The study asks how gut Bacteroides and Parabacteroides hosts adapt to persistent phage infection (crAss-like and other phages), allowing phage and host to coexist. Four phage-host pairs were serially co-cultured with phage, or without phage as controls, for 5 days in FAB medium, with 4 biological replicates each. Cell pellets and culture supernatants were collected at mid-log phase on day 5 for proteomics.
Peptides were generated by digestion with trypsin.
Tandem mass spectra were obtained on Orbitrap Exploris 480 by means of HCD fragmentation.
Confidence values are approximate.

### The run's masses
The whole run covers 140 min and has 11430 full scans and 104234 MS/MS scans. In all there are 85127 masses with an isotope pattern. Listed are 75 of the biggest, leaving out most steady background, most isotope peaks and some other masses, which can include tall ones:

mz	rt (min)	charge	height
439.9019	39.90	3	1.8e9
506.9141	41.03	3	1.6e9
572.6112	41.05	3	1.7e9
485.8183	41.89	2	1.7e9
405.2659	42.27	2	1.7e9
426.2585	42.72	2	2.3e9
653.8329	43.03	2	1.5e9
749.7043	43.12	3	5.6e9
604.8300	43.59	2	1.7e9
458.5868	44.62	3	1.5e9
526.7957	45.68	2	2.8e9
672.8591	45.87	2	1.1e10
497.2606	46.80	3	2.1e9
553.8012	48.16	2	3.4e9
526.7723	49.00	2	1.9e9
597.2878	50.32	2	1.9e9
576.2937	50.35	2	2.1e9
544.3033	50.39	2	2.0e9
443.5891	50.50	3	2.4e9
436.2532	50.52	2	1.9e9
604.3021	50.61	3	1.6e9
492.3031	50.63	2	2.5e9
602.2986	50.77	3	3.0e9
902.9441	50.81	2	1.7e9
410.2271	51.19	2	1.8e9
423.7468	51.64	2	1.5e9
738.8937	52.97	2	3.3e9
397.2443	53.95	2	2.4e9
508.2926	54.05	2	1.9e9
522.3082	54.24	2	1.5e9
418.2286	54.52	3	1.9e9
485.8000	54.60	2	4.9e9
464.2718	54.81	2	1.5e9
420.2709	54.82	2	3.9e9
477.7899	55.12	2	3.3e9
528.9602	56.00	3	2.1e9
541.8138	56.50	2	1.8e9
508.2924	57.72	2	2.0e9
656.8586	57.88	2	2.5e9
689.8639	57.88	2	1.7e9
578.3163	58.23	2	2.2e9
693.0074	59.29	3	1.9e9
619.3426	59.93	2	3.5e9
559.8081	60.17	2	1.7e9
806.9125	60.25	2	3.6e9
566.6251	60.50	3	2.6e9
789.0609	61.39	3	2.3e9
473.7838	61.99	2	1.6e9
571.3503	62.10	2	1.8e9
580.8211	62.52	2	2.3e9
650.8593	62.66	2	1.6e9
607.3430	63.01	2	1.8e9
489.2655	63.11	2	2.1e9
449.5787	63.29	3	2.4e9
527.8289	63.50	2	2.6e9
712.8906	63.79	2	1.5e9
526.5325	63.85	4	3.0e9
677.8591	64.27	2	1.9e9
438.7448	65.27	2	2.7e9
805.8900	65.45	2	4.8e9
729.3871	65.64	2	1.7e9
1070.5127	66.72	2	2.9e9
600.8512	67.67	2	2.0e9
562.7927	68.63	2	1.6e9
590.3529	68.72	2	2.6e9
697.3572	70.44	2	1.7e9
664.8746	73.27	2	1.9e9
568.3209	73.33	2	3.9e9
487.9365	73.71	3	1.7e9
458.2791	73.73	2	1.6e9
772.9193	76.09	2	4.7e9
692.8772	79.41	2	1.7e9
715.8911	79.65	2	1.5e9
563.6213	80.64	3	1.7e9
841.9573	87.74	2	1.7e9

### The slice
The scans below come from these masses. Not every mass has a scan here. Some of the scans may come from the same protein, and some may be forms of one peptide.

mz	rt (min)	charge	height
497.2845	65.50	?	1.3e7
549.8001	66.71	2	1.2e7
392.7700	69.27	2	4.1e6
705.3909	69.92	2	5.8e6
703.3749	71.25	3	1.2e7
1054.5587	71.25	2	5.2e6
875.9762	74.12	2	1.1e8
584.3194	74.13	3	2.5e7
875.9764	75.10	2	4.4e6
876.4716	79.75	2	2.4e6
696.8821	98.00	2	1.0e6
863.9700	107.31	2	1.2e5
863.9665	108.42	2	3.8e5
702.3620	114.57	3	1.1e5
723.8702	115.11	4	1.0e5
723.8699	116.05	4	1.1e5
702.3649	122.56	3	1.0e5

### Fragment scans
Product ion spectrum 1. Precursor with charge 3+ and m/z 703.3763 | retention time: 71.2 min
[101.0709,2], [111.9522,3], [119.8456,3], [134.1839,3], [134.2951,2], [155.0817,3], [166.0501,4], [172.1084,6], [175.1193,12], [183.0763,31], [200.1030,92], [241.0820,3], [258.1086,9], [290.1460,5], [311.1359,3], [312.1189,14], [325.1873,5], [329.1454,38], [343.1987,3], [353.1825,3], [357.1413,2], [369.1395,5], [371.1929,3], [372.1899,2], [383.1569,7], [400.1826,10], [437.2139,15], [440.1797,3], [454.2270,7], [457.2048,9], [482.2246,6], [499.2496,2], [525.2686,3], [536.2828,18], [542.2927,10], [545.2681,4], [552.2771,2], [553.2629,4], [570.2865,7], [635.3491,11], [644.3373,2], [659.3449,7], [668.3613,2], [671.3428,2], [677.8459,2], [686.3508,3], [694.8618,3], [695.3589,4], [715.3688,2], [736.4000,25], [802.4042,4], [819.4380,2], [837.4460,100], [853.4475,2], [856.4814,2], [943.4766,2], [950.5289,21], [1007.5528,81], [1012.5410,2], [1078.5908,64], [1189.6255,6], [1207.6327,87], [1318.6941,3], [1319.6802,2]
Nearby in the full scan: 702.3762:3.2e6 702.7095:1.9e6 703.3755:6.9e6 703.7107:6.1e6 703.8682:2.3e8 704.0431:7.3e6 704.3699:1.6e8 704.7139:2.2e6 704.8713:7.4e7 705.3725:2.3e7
Ions assigned:
y1 175.12
b4-NH3 454.23
y5 545.27
y6 644.34
y7 715.37
y8 802.40
y17²⁺ 819.44
b12-H2O 1189.63
b12 1207.63
Suggested sequence: DNKINPLIGNAGVSAVPDSAR
Match probability: 90%
Likely interfering peptide: AQEAGITTVVFDR/2 at m/z 703.87, with b2 200.10, y2 290.15, b3 329.15, b4 400.18, y3 437.21, b5 457.20, y4 536.28, b6 570.29, y5 635.35, y6 736.40, y7 837.45, y8 950.53, y9 1007.55, y10 1078.59

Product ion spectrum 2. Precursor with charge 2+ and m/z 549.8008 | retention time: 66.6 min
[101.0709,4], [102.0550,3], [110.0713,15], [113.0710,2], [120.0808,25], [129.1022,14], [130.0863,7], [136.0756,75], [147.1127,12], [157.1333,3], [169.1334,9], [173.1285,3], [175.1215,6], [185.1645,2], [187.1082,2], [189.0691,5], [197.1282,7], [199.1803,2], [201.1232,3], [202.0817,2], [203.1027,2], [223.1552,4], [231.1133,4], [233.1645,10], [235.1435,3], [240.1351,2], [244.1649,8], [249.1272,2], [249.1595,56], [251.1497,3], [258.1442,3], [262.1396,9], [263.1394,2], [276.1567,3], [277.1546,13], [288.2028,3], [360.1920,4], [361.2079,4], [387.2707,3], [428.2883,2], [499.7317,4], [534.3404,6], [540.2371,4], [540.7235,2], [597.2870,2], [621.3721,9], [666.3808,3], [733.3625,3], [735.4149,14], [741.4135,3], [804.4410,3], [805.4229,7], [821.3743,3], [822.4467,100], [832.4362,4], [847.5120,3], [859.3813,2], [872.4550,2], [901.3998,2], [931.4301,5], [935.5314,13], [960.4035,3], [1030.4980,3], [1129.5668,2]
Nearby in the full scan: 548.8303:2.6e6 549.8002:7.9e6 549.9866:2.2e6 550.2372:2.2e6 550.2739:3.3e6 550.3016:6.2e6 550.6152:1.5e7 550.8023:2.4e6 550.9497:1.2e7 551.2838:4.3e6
Ions assigned:
immonium F 120.08
immonium Y 136.08
int. LS-CO 173.13
y1 175.12
int. LS 201.12
int. SN 202.08
a2 249.16
b2 277.15
y2 288.20
y3 387.27
y4 534.34
y5 621.37
y6 735.41
y7-H2O 804.44
y7-NH3 805.42
y7 822.45
y8 935.53
Suggested sequence: YLSNSFVLR
Match probability: 99%

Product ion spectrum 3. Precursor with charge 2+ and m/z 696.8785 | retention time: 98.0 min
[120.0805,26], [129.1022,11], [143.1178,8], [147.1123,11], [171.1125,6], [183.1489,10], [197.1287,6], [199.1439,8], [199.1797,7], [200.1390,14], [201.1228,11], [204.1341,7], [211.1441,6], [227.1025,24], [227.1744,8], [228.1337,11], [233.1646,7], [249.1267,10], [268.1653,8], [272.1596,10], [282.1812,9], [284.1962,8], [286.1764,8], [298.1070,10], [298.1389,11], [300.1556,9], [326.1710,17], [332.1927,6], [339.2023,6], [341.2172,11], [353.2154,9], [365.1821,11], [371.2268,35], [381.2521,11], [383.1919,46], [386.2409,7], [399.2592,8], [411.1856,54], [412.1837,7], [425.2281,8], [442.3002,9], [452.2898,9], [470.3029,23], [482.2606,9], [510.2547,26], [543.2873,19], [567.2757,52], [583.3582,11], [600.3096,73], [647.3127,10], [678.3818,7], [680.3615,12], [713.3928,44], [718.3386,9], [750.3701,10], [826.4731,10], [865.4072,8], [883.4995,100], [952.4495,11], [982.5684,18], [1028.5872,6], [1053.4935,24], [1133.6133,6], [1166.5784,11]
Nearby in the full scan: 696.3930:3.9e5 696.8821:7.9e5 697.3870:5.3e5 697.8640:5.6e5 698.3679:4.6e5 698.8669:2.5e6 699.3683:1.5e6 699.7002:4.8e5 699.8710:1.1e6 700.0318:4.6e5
Ions assigned:
y1-H2O 129.10
int. GL-CO 143.12
y1 147.11
int. GL 171.11
int. LL-CO 199.18
y2 204.13
int. LL 227.17
int. LGP 268.17
int. GLL 284.20
int. GEI 300.16
y4 332.19
int. LLGP 381.25
a4 383.19
b4 411.19
a5 482.26
b5 510.25
y6 543.29
b6 567.28
y7 600.31
b7 680.36
y8 713.39
y9 826.47
y10 883.50
y11 982.57
Suggested sequence: (pyro)-QGEIVGLLGPNGAGK
Match probability: 99%
Likely interfering peptide: NLLTSFAGESQAR/2 at m/z 697.36, with b2 228.13, b3 341.22, y6 647.31, y9 952.45, y10 1053.49, y11 1166.58

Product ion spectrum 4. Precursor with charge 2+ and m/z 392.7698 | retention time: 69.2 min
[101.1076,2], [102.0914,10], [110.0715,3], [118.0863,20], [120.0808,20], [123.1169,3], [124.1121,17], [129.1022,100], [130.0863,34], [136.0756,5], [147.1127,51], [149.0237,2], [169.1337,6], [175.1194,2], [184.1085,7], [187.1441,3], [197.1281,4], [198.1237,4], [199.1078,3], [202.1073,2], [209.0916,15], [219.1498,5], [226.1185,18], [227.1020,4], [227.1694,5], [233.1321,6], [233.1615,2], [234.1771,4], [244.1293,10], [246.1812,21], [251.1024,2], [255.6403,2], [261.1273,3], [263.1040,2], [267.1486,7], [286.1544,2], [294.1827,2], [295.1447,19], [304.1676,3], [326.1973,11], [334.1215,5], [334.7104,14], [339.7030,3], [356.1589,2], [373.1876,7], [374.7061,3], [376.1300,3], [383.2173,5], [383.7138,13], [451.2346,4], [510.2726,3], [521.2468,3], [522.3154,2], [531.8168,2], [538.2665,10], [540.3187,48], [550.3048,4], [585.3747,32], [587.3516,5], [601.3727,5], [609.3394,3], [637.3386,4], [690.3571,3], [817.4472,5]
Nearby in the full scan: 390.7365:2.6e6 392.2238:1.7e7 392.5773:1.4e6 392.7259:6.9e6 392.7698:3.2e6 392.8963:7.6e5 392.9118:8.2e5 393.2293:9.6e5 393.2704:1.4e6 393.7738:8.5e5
Ions assigned: none
Suggested sequence: not identified

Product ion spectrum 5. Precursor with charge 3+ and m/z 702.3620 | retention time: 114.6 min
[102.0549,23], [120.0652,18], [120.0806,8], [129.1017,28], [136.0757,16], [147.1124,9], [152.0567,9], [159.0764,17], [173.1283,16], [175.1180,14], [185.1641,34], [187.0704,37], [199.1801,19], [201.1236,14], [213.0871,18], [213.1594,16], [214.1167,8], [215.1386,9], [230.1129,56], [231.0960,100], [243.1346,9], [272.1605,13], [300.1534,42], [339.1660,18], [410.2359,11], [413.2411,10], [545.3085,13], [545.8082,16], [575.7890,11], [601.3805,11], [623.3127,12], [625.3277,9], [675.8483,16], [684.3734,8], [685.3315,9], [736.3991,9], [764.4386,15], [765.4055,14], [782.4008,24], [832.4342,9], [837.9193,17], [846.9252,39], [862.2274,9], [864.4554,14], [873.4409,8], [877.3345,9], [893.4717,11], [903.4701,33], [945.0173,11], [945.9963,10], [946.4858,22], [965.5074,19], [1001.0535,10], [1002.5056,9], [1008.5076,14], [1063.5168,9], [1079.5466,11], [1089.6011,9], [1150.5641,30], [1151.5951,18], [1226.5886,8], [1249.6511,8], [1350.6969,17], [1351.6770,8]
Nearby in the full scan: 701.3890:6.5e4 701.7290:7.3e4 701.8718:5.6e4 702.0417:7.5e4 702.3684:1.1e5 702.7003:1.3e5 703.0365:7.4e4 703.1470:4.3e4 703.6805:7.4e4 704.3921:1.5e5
Ions assigned:
immonium E 102.05
immonium F 120.08
y1-H2O 129.10
y1 147.11
a2 159.08
b2 187.07
a3 272.16
b3 300.15
b4 413.24
y11²⁺ 575.79
y12²⁺ 625.33
y13²⁺ 675.85
y15²⁺ 782.40
y16-H2O²⁺ 837.92
y16²⁺ 846.93
y8 893.47
y17²⁺ 903.47
y9 1008.51
y10 1079.55
y11 1150.56
y12 1249.65
y13 1350.70
Suggested sequence: DALLENVTVAADGKIDFADK
Match probability: 99%

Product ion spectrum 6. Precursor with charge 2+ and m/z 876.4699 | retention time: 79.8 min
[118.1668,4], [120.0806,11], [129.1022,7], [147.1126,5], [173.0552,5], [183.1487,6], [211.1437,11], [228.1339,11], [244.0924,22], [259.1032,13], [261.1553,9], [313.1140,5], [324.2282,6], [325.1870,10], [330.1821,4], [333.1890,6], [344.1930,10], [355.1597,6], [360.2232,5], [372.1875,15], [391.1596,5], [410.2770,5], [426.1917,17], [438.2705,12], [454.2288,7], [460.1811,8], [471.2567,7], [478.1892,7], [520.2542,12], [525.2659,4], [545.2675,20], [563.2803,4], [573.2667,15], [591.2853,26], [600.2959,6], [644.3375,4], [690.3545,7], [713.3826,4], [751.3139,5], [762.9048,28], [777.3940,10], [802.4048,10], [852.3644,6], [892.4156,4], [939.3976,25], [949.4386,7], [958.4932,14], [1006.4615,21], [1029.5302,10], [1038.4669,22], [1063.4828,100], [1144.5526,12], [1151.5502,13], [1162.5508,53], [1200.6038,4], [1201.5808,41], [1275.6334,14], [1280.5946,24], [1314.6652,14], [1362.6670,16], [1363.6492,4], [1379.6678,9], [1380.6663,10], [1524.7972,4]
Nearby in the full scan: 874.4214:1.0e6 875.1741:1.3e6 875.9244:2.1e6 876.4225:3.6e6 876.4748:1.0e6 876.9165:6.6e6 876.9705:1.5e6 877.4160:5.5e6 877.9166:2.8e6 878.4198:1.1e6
Compared with scan 1, the neutral mass is about 356.18 Da lighter. Shared peaks include scan 1's y5, y6 and y8.
Ions assigned:
b2 228.13
int. GN(deam)A 244.09
int. PLI 324.23
b3 325.19
y3 333.19
a4 410.28
b4 438.27
y5 545.27
y6 644.34
y16²⁺ 762.90
y8 802.40
y10 958.49
y11 1029.53
y12 1144.55
y13 1201.58
y14 1314.67
y16 1524.80
Suggested sequence: INPLIGN(deam)AGVSAVPDSAR
Match probability: 99%

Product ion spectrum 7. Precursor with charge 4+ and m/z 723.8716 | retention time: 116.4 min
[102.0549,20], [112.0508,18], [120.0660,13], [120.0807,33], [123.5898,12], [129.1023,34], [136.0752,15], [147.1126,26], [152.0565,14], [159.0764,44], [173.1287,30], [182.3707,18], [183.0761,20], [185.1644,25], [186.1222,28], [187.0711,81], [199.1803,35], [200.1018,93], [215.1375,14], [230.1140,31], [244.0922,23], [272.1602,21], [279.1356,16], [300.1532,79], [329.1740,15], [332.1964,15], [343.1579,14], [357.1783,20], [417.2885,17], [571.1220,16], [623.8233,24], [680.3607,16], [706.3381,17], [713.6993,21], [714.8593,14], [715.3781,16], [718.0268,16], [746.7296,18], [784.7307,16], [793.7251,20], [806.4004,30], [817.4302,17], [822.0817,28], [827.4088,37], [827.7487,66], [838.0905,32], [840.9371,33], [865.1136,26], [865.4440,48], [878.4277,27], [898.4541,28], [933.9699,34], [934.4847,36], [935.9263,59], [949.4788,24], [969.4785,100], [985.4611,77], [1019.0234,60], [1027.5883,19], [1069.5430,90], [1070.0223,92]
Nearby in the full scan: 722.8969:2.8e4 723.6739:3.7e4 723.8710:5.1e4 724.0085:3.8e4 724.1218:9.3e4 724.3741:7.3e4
Against scan 5, this peptide measures about 787.39 Da heavier. Shared peaks include scan 5's b2 and b3. Shifted by that mass, divided by the ion's charge: that scan's y1 to 934.48 (y8 here), y11²⁺ to 969.48 (y18²⁺ here), y12²⁺ to 1019.02 (y19²⁺ here), y13²⁺ to 1069.54 (y20²⁺ here).
Ions assigned:
immonium E 102.05
immonium F 120.08
a2 159.08
b2 187.07
int. ADG 244.09
a3 272.16
b3 300.15
int. LEN 357.18
y7 806.40
y23³⁺ 827.41
y23³⁺ isotope 827.75
y15²⁺ 840.94
y24³⁺ 865.11
y24³⁺ isotope 865.44
b17-NH3²⁺ 878.43
y16²⁺ 898.45
y17²⁺ 933.97
y8 934.48
y18²⁺ 969.48
y19²⁺ 1019.02
y20²⁺ 1069.54
Suggested sequence: DALLENVTVAADGKIDFADKSVTENTR
Match probability: 90%

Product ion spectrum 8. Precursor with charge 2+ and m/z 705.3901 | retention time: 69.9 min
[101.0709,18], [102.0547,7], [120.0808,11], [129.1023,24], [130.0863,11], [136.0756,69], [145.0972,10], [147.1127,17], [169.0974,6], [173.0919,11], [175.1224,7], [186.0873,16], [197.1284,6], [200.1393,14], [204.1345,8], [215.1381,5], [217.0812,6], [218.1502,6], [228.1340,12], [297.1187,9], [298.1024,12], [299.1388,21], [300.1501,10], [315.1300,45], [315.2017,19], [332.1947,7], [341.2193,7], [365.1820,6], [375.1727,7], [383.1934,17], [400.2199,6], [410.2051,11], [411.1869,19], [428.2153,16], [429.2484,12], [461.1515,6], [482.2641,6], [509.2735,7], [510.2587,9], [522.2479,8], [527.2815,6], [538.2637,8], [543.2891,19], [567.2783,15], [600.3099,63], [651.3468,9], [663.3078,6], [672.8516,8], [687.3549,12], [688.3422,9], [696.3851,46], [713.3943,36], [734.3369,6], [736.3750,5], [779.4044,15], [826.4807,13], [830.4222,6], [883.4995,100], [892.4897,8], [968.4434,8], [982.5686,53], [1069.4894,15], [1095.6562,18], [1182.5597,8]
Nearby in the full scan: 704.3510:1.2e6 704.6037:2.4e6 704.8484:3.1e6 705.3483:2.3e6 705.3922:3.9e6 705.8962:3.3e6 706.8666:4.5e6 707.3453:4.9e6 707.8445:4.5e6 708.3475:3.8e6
Compared with scan 3, this peptide measures about 17.02 Da heavier. The peaks in common include that scan's y2, y4, y6, y7, y8, y9, y10 and y11. Moved by the same mass: that scan's b4 to 428.22, b5 to 527.28.
Ions assigned:
a1 101.07
immonium E 102.05
y1-H2O 129.10
y1-NH3 130.09
y1 147.11
b2 186.09
y2 204.13
b3-H2O 297.12
b3-NH3 298.10
b3 315.13
y4 332.19
int. GLLG 341.22
a4 400.22
b4-H2O 410.21
b4-NH3 411.19
b4 428.22
b5-H2O 509.27
b5-NH3 510.26
b5 527.28
y6 543.29
b6-NH3 567.28
y7 600.31
precursor-H2O²⁺ 696.39
y8 713.39
y9 826.48
y10 883.50
y11 982.57
y12 1095.66
Suggested sequence: QGEIVGLLGPNGAGK
Match probability: 99%
Likely interfering peptide: TALDKSYQDAQIQLAEYR/3 at m/z 705.03, with b2 173.09, y4 538.26, y5 651.35, y6 779.40, y7 892.49

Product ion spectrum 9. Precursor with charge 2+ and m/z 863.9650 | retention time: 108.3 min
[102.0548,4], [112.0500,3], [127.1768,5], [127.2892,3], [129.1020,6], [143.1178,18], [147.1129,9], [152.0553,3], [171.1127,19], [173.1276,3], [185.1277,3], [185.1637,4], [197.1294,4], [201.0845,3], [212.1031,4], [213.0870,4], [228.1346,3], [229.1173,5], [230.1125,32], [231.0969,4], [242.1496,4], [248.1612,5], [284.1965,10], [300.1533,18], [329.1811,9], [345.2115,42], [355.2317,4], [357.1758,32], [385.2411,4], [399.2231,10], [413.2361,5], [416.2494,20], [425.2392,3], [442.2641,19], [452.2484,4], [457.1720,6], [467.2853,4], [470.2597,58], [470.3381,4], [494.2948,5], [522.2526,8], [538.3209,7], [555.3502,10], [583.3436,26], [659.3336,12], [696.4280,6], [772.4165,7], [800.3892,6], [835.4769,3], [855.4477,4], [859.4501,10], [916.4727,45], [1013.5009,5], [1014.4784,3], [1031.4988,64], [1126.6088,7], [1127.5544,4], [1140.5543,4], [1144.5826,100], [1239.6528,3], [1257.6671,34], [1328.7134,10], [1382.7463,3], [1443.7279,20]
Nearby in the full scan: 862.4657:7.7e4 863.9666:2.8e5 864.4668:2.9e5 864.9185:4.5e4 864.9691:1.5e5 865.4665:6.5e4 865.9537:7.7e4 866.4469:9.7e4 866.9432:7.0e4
Ions assigned:
immonium E 102.05
y1-H2O 129.10
a2 143.12
y1 147.11
b2 171.11
int. AI 185.13
int. EA 201.08
int. IN 228.13
int. ID 229.12
y2 248.16
b3 284.20
int. IDA 300.15
y3 345.21
int. INE 357.18
b4 399.22
int. IIDA 413.24
y4 416.25
a5 442.26
b5-H2O 452.25
b5 470.26
a6 555.35
b6 583.34
y6 659.33
b7 696.43
y7 772.42
precursor-NH3²⁺ 855.45
y8 859.45
y9 916.47
y10-NH3 1014.48
y10 1031.50
y11-NH3 1127.55
y11 1144.58
y12-H2O 1239.65
y12 1257.67
y13 1328.71
y14 1443.73
Suggested sequence: GIIDAILDGSINEAPTK
Match probability: 99%

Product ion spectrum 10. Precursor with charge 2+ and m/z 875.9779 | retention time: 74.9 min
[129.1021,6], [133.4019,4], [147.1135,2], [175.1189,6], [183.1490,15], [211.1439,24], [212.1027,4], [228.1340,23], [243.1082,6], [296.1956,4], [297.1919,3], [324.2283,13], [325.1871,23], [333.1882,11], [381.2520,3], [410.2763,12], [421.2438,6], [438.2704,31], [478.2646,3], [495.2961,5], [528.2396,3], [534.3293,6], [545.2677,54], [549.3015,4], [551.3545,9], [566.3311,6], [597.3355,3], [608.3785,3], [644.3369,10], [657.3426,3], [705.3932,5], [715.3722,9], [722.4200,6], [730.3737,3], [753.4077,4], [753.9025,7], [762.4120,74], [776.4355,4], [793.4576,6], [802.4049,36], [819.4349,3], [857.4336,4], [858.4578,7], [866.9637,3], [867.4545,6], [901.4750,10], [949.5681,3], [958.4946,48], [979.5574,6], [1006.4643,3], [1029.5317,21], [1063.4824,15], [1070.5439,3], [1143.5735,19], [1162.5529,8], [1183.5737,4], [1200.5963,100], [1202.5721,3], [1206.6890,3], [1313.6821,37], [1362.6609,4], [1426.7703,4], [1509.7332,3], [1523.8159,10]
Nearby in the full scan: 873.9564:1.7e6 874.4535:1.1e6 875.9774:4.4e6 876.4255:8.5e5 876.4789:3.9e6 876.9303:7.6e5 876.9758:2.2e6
Relative to scan 6, this peptide measures about 0.98 Da lighter. Recurring here: that scan's b3, b4, y3, y5, y6, y8, y10 and y11. Shifted by that mass, divided by the ion's charge: scan 6's y12 to 1143.57, y13 to 1200.60, y14 to 1313.68, y16 to 1523.82, y16²⁺ to 762.41.
Ions assigned:
y1 175.12
int. PL-CO 183.15
int. PL 211.14
int. NP 212.10
b2 228.13
int. GNA 243.11
a3 297.19
int. PLI 324.23
b3 325.19
y3 333.19
int. PLIG 381.25
a4 410.28
b4-NH3 421.24
b4 438.27
int. PLIGN 495.30
y5-NH3 528.24
b5-NH3 534.33
y5 545.27
b5 551.35
int. PLIGNA 566.33
b6 608.38
y6 644.34
y14²⁺ 657.34
b7-NH3 705.39
y7 715.37
b7 722.42
y16-H2O²⁺ 753.41
y16-NH3²⁺ 753.90
y16²⁺ 762.41
b8-NH3 776.44
b8 793.46
y8 802.40
y17²⁺ 819.43
precursor-H2O²⁺ 866.96
precursor-NH3²⁺ 867.45
y9 901.48
y10 958.49
y11 1029.53
y12 1143.57
y13-NH3 1183.57
y13 1200.60
b13 1206.69
y14 1313.68
y15 1426.77
y16 1523.82
Suggested sequence: INPLIGNAGVSAVPDSAR
Match probability: 99%

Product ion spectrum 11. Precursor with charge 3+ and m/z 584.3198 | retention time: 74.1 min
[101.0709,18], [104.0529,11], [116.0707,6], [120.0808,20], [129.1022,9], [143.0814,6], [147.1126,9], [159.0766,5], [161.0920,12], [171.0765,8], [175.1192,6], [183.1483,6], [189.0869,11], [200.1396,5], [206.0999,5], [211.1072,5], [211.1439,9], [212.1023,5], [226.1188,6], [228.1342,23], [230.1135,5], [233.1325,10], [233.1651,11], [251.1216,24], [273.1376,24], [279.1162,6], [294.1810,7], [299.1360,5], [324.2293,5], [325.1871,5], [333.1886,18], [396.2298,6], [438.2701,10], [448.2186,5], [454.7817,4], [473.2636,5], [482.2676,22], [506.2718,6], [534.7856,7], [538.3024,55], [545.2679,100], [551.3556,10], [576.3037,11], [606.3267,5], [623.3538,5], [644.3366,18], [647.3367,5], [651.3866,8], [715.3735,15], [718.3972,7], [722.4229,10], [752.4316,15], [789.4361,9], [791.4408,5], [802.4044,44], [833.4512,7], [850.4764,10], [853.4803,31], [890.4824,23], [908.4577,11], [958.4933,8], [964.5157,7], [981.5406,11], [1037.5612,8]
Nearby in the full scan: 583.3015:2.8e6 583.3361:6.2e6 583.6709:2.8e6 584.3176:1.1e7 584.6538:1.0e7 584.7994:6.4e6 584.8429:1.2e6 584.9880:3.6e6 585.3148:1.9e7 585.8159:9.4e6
Same neutral mass as scan 10, at another charge. Recurring here: that scan's b7, y1, y3, y5, y6, y7, y8 and y10.
Ions assigned:
int. SA 159.08
y1 175.12
int. PL-CO 183.15
a2 200.14
b2-NH3 211.11
int. PL 211.14
int. NP 212.10
b2 228.13
y5²⁺ 273.14
int. PLI 324.23
b3 325.19
y3 333.19
b4 438.27
y4 448.22
y5 545.27
b5 551.36
y6 644.34
y7 715.37
b7 722.42
y8 802.40
b9-NH3 833.45
b9 850.48
y10 958.49
Suggested sequence: INPLIGNAGVSAVPDSAR
Match probability: 99%
Likely interfering peptide: STQTTIPFFK/2 at m/z 585.31, with y1 147.11, b2 189.09, y2 294.18, y4 538.30, y5 651.39, y6 752.43, y7 853.48, y8 981.54

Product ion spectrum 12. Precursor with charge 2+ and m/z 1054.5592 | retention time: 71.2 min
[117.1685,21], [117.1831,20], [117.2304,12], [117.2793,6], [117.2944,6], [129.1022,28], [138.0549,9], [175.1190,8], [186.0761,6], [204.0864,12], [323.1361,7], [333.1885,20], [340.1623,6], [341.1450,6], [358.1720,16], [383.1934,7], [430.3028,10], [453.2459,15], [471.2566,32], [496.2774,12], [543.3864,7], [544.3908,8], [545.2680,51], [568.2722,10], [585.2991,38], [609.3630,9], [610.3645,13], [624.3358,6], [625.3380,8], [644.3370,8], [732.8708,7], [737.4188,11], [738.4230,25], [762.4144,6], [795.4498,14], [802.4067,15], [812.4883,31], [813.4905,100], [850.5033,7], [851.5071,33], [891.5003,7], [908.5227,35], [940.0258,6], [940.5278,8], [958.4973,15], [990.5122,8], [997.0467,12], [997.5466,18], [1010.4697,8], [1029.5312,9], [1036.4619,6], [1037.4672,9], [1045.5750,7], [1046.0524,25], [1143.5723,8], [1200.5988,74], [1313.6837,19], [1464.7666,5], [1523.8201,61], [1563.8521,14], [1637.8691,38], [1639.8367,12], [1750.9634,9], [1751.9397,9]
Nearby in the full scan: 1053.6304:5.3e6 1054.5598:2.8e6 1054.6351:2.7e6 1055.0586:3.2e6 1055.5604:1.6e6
Same neutral mass as scan 1, at another charge and at about the same time. Recurring here: scan 1's y1, y5, y6 and y8.
Ions assigned:
y1 175.12
y3 333.19
b3-H2O 340.16
b3-NH3 341.15
b3 358.17
int. AVPD 383.19
b4-H2O 453.25
b4 471.26
y5 545.27
b5-NH3 568.27
b5 585.30
y6 644.34
y16²⁺ 762.41
y8 802.41
b8-NH3 891.50
b8 908.52
y19²⁺ 940.03
y19²⁺ isotope 940.53
y10 958.50
y20²⁺ 997.05
y20²⁺ isotope 997.55
y11 1029.53
precursor-NH3²⁺ 1046.05
y12 1143.57
y13 1200.60
y14 1313.68
y16 1523.82
b16 1563.85
y17 1637.87
Suggested sequence: DNKINPLIGNAGVSAVPDSAR
Match probability: 99%

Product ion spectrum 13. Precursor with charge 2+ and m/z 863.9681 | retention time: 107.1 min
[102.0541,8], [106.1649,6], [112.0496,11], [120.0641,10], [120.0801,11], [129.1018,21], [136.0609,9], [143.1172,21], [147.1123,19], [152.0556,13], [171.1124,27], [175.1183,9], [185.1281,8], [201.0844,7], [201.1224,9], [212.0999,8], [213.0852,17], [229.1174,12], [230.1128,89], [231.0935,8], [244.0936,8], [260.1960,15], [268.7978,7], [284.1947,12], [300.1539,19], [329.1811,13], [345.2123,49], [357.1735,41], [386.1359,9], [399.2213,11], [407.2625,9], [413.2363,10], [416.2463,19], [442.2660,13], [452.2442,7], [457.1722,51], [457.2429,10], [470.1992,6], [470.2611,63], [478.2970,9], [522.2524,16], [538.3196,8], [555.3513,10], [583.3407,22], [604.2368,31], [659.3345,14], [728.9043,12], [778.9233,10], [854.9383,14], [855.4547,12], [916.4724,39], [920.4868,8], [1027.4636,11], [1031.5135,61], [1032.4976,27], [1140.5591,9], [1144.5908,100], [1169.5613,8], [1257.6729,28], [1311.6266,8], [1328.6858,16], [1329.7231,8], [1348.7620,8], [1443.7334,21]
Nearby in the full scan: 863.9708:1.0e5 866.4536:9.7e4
Same precursor as scan 9. The peaks in common include scan 9's y4, y6, y9, y10, y11, y12, y13 and y14.
Ions assigned:
immonium E 102.05
y1-H2O 129.10
a2 143.12
y1 147.11
b2 171.11
int. AI 185.13
int. EA 201.08
int. SI 201.12
int. ID 229.12
int. NE 244.09
b3 284.19
int. IDA 300.15
y3 345.21
int. INE 357.17
b4 399.22
int. IIDA 413.24
y4 416.25
a5 442.27
b5-H2O 452.24
b5 470.26
a6 555.35
b6 583.34
y6 659.33
y15²⁺ 778.92
precursor-NH3²⁺ 855.45
y9 916.47
y10 1031.51
y11 1144.59
y12 1257.67
y13 1328.69
y14 1443.73
Suggested sequence: GIIDAILDGSINEAPTK
Match probability: 99%

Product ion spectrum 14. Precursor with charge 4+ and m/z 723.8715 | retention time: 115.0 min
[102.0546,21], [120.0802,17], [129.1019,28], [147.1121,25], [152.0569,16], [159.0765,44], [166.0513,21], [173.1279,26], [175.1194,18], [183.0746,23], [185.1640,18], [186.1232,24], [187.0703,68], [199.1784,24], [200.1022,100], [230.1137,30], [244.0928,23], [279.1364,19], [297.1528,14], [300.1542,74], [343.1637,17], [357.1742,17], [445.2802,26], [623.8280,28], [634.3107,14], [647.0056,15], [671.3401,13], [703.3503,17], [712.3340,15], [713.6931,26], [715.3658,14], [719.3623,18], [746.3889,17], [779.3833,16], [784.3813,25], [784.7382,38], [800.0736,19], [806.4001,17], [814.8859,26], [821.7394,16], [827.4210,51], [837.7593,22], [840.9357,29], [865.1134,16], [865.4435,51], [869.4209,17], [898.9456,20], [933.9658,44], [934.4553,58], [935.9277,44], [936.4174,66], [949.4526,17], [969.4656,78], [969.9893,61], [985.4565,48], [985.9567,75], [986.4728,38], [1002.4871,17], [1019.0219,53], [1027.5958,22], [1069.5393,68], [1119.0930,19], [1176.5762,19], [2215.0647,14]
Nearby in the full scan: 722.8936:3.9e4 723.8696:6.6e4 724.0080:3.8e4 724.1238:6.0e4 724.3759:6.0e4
The same precursor as scan 7. The peaks in common include that scan's y7, y15²⁺, y17²⁺, y18²⁺, y19²⁺, y20²⁺, y23³⁺ and y24³⁺.
Ions assigned:
immonium E 102.05
immonium F 120.08
a2 159.08
y1 175.12
b2 187.07
int. ADG 244.09
b3 300.15
int. ENV 343.16
y11²⁺ 634.31
y6 719.36
y21³⁺ 746.39
y7 806.40
y23³⁺ 827.42
y15²⁺ 840.94
y24³⁺ 865.11
y17²⁺ 933.97
y18²⁺ 969.47
y19²⁺ 1019.02
y20²⁺ 1069.54
y21²⁺ 1119.09
Suggested sequence: DALLENVTVAADGKIDFADKSVTENTR
Match probability: 99%

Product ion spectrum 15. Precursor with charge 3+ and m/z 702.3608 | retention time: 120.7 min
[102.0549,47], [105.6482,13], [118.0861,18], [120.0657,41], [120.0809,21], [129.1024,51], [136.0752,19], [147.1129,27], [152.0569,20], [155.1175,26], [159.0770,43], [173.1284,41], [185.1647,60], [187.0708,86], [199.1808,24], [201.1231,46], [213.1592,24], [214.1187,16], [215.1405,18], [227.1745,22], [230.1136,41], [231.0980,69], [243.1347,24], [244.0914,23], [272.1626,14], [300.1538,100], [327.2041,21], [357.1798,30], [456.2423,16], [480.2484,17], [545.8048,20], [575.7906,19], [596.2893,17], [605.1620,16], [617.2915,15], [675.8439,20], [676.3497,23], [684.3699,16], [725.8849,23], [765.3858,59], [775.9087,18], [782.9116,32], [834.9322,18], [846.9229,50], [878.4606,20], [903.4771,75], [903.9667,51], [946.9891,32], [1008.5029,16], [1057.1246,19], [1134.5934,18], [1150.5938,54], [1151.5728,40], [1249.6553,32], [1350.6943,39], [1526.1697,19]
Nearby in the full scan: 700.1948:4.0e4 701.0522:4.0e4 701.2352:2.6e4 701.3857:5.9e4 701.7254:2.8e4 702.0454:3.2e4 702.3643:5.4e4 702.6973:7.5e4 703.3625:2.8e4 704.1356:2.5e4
Same precursor as scan 5, but 6 min later. Shared peaks include scan 5's y1, y9, y11²⁺, y12, y13, y13²⁺, y16²⁺ and y17²⁺.
Ions assigned:
immonium E 102.05
immonium F 120.08
y1-H2O 129.10
y1 147.11
a2 159.08
b2 187.07
int. ADG 244.09
a3 272.16
b3 300.15
int. LEN 357.18
y4 480.25
y11²⁺ 575.79
y13²⁺ 675.84
y13²⁺ isotope 676.35
y16²⁺ 846.92
b17-NH3²⁺ 878.46
y17²⁺ 903.48
y9 1008.50
y11 1150.59
y12 1249.66
y13 1350.69
Suggested sequence: DALLENVTVAADGKIDFADK
Match probability: 90%

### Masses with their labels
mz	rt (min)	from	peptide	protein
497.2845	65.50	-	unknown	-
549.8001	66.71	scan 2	YLSNSFVLR	ABC transporter, ATP-binding protein (A0A139LTM3)
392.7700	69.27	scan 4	unknown	-
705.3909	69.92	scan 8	QGEIVGLLGPNGAGK	ABC transporter, ATP-binding protein (A0A139LTM3)
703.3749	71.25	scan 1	DNKINPLIGNAGVSAVPDSAR	Sodium ion-translocating decarboxylase subunit beta (A0A412YI58)
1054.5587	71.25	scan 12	DNKINPLIGNAGVSAVPDSAR	Sodium ion-translocating decarboxylase subunit beta (A0A412YI58)
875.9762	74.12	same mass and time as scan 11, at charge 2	INPLIGNAGVSAVPDSAR	Sodium ion-translocating decarboxylase subunit beta (A0A412YI58)
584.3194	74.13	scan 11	INPLIGNAGVSAVPDSAR	Sodium ion-translocating decarboxylase subunit beta (A0A412YI58)
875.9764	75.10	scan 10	INPLIGNAGVSAVPDSAR	Sodium ion-translocating decarboxylase subunit beta (A0A412YI58)
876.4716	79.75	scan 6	INPLIGN(deam)AGVSAVPDSAR	Sodium ion-translocating decarboxylase subunit beta (A0A412YI58)
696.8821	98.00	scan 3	(pyro)-QGEIVGLLGPNGAGK	ABC transporter, ATP-binding protein (A0A139LTM3)
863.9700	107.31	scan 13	GIIDAILDGSINEAPTK	pckA
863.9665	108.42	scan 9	GIIDAILDGSINEAPTK	pckA
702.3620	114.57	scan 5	DALLENVTVAADGKIDFADK	pckA
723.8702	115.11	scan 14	DALLENVTVAADGKIDFADKSVTENTR	pckA
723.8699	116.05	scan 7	DALLENVTVAADGKIDFADKSVTENTR	pckA
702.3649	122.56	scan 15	DALLENVTVAADGKIDFADK	pckA

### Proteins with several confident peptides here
- Scans 1, 6, 10, 11 and 12: 2 peptides of Sodium ion-translocating decarboxylase subunit beta (DWW10_03105, A0A412YI58, Bacteroides intestinalis). These scans cover residues 324-344 of its 386 residues.
- Scans 2, 3 and 8: 2 peptides of ABC transporter, ATP-binding protein (HMPREF2531_00537, A0A139LTM3, Bacteroides intestinalis). These scans cover residues 32-46 and 237-245 of its 251 residues.
- Scans 5, 7, 9, 13, 14 and 15: 3 peptides of Phosphoenolpyruvate carboxykinase (ATP) (pckA, A6LFQ4, Parabacteroides distasonis). These scans cover residues 302-328 and 452-468 of its 535 residues.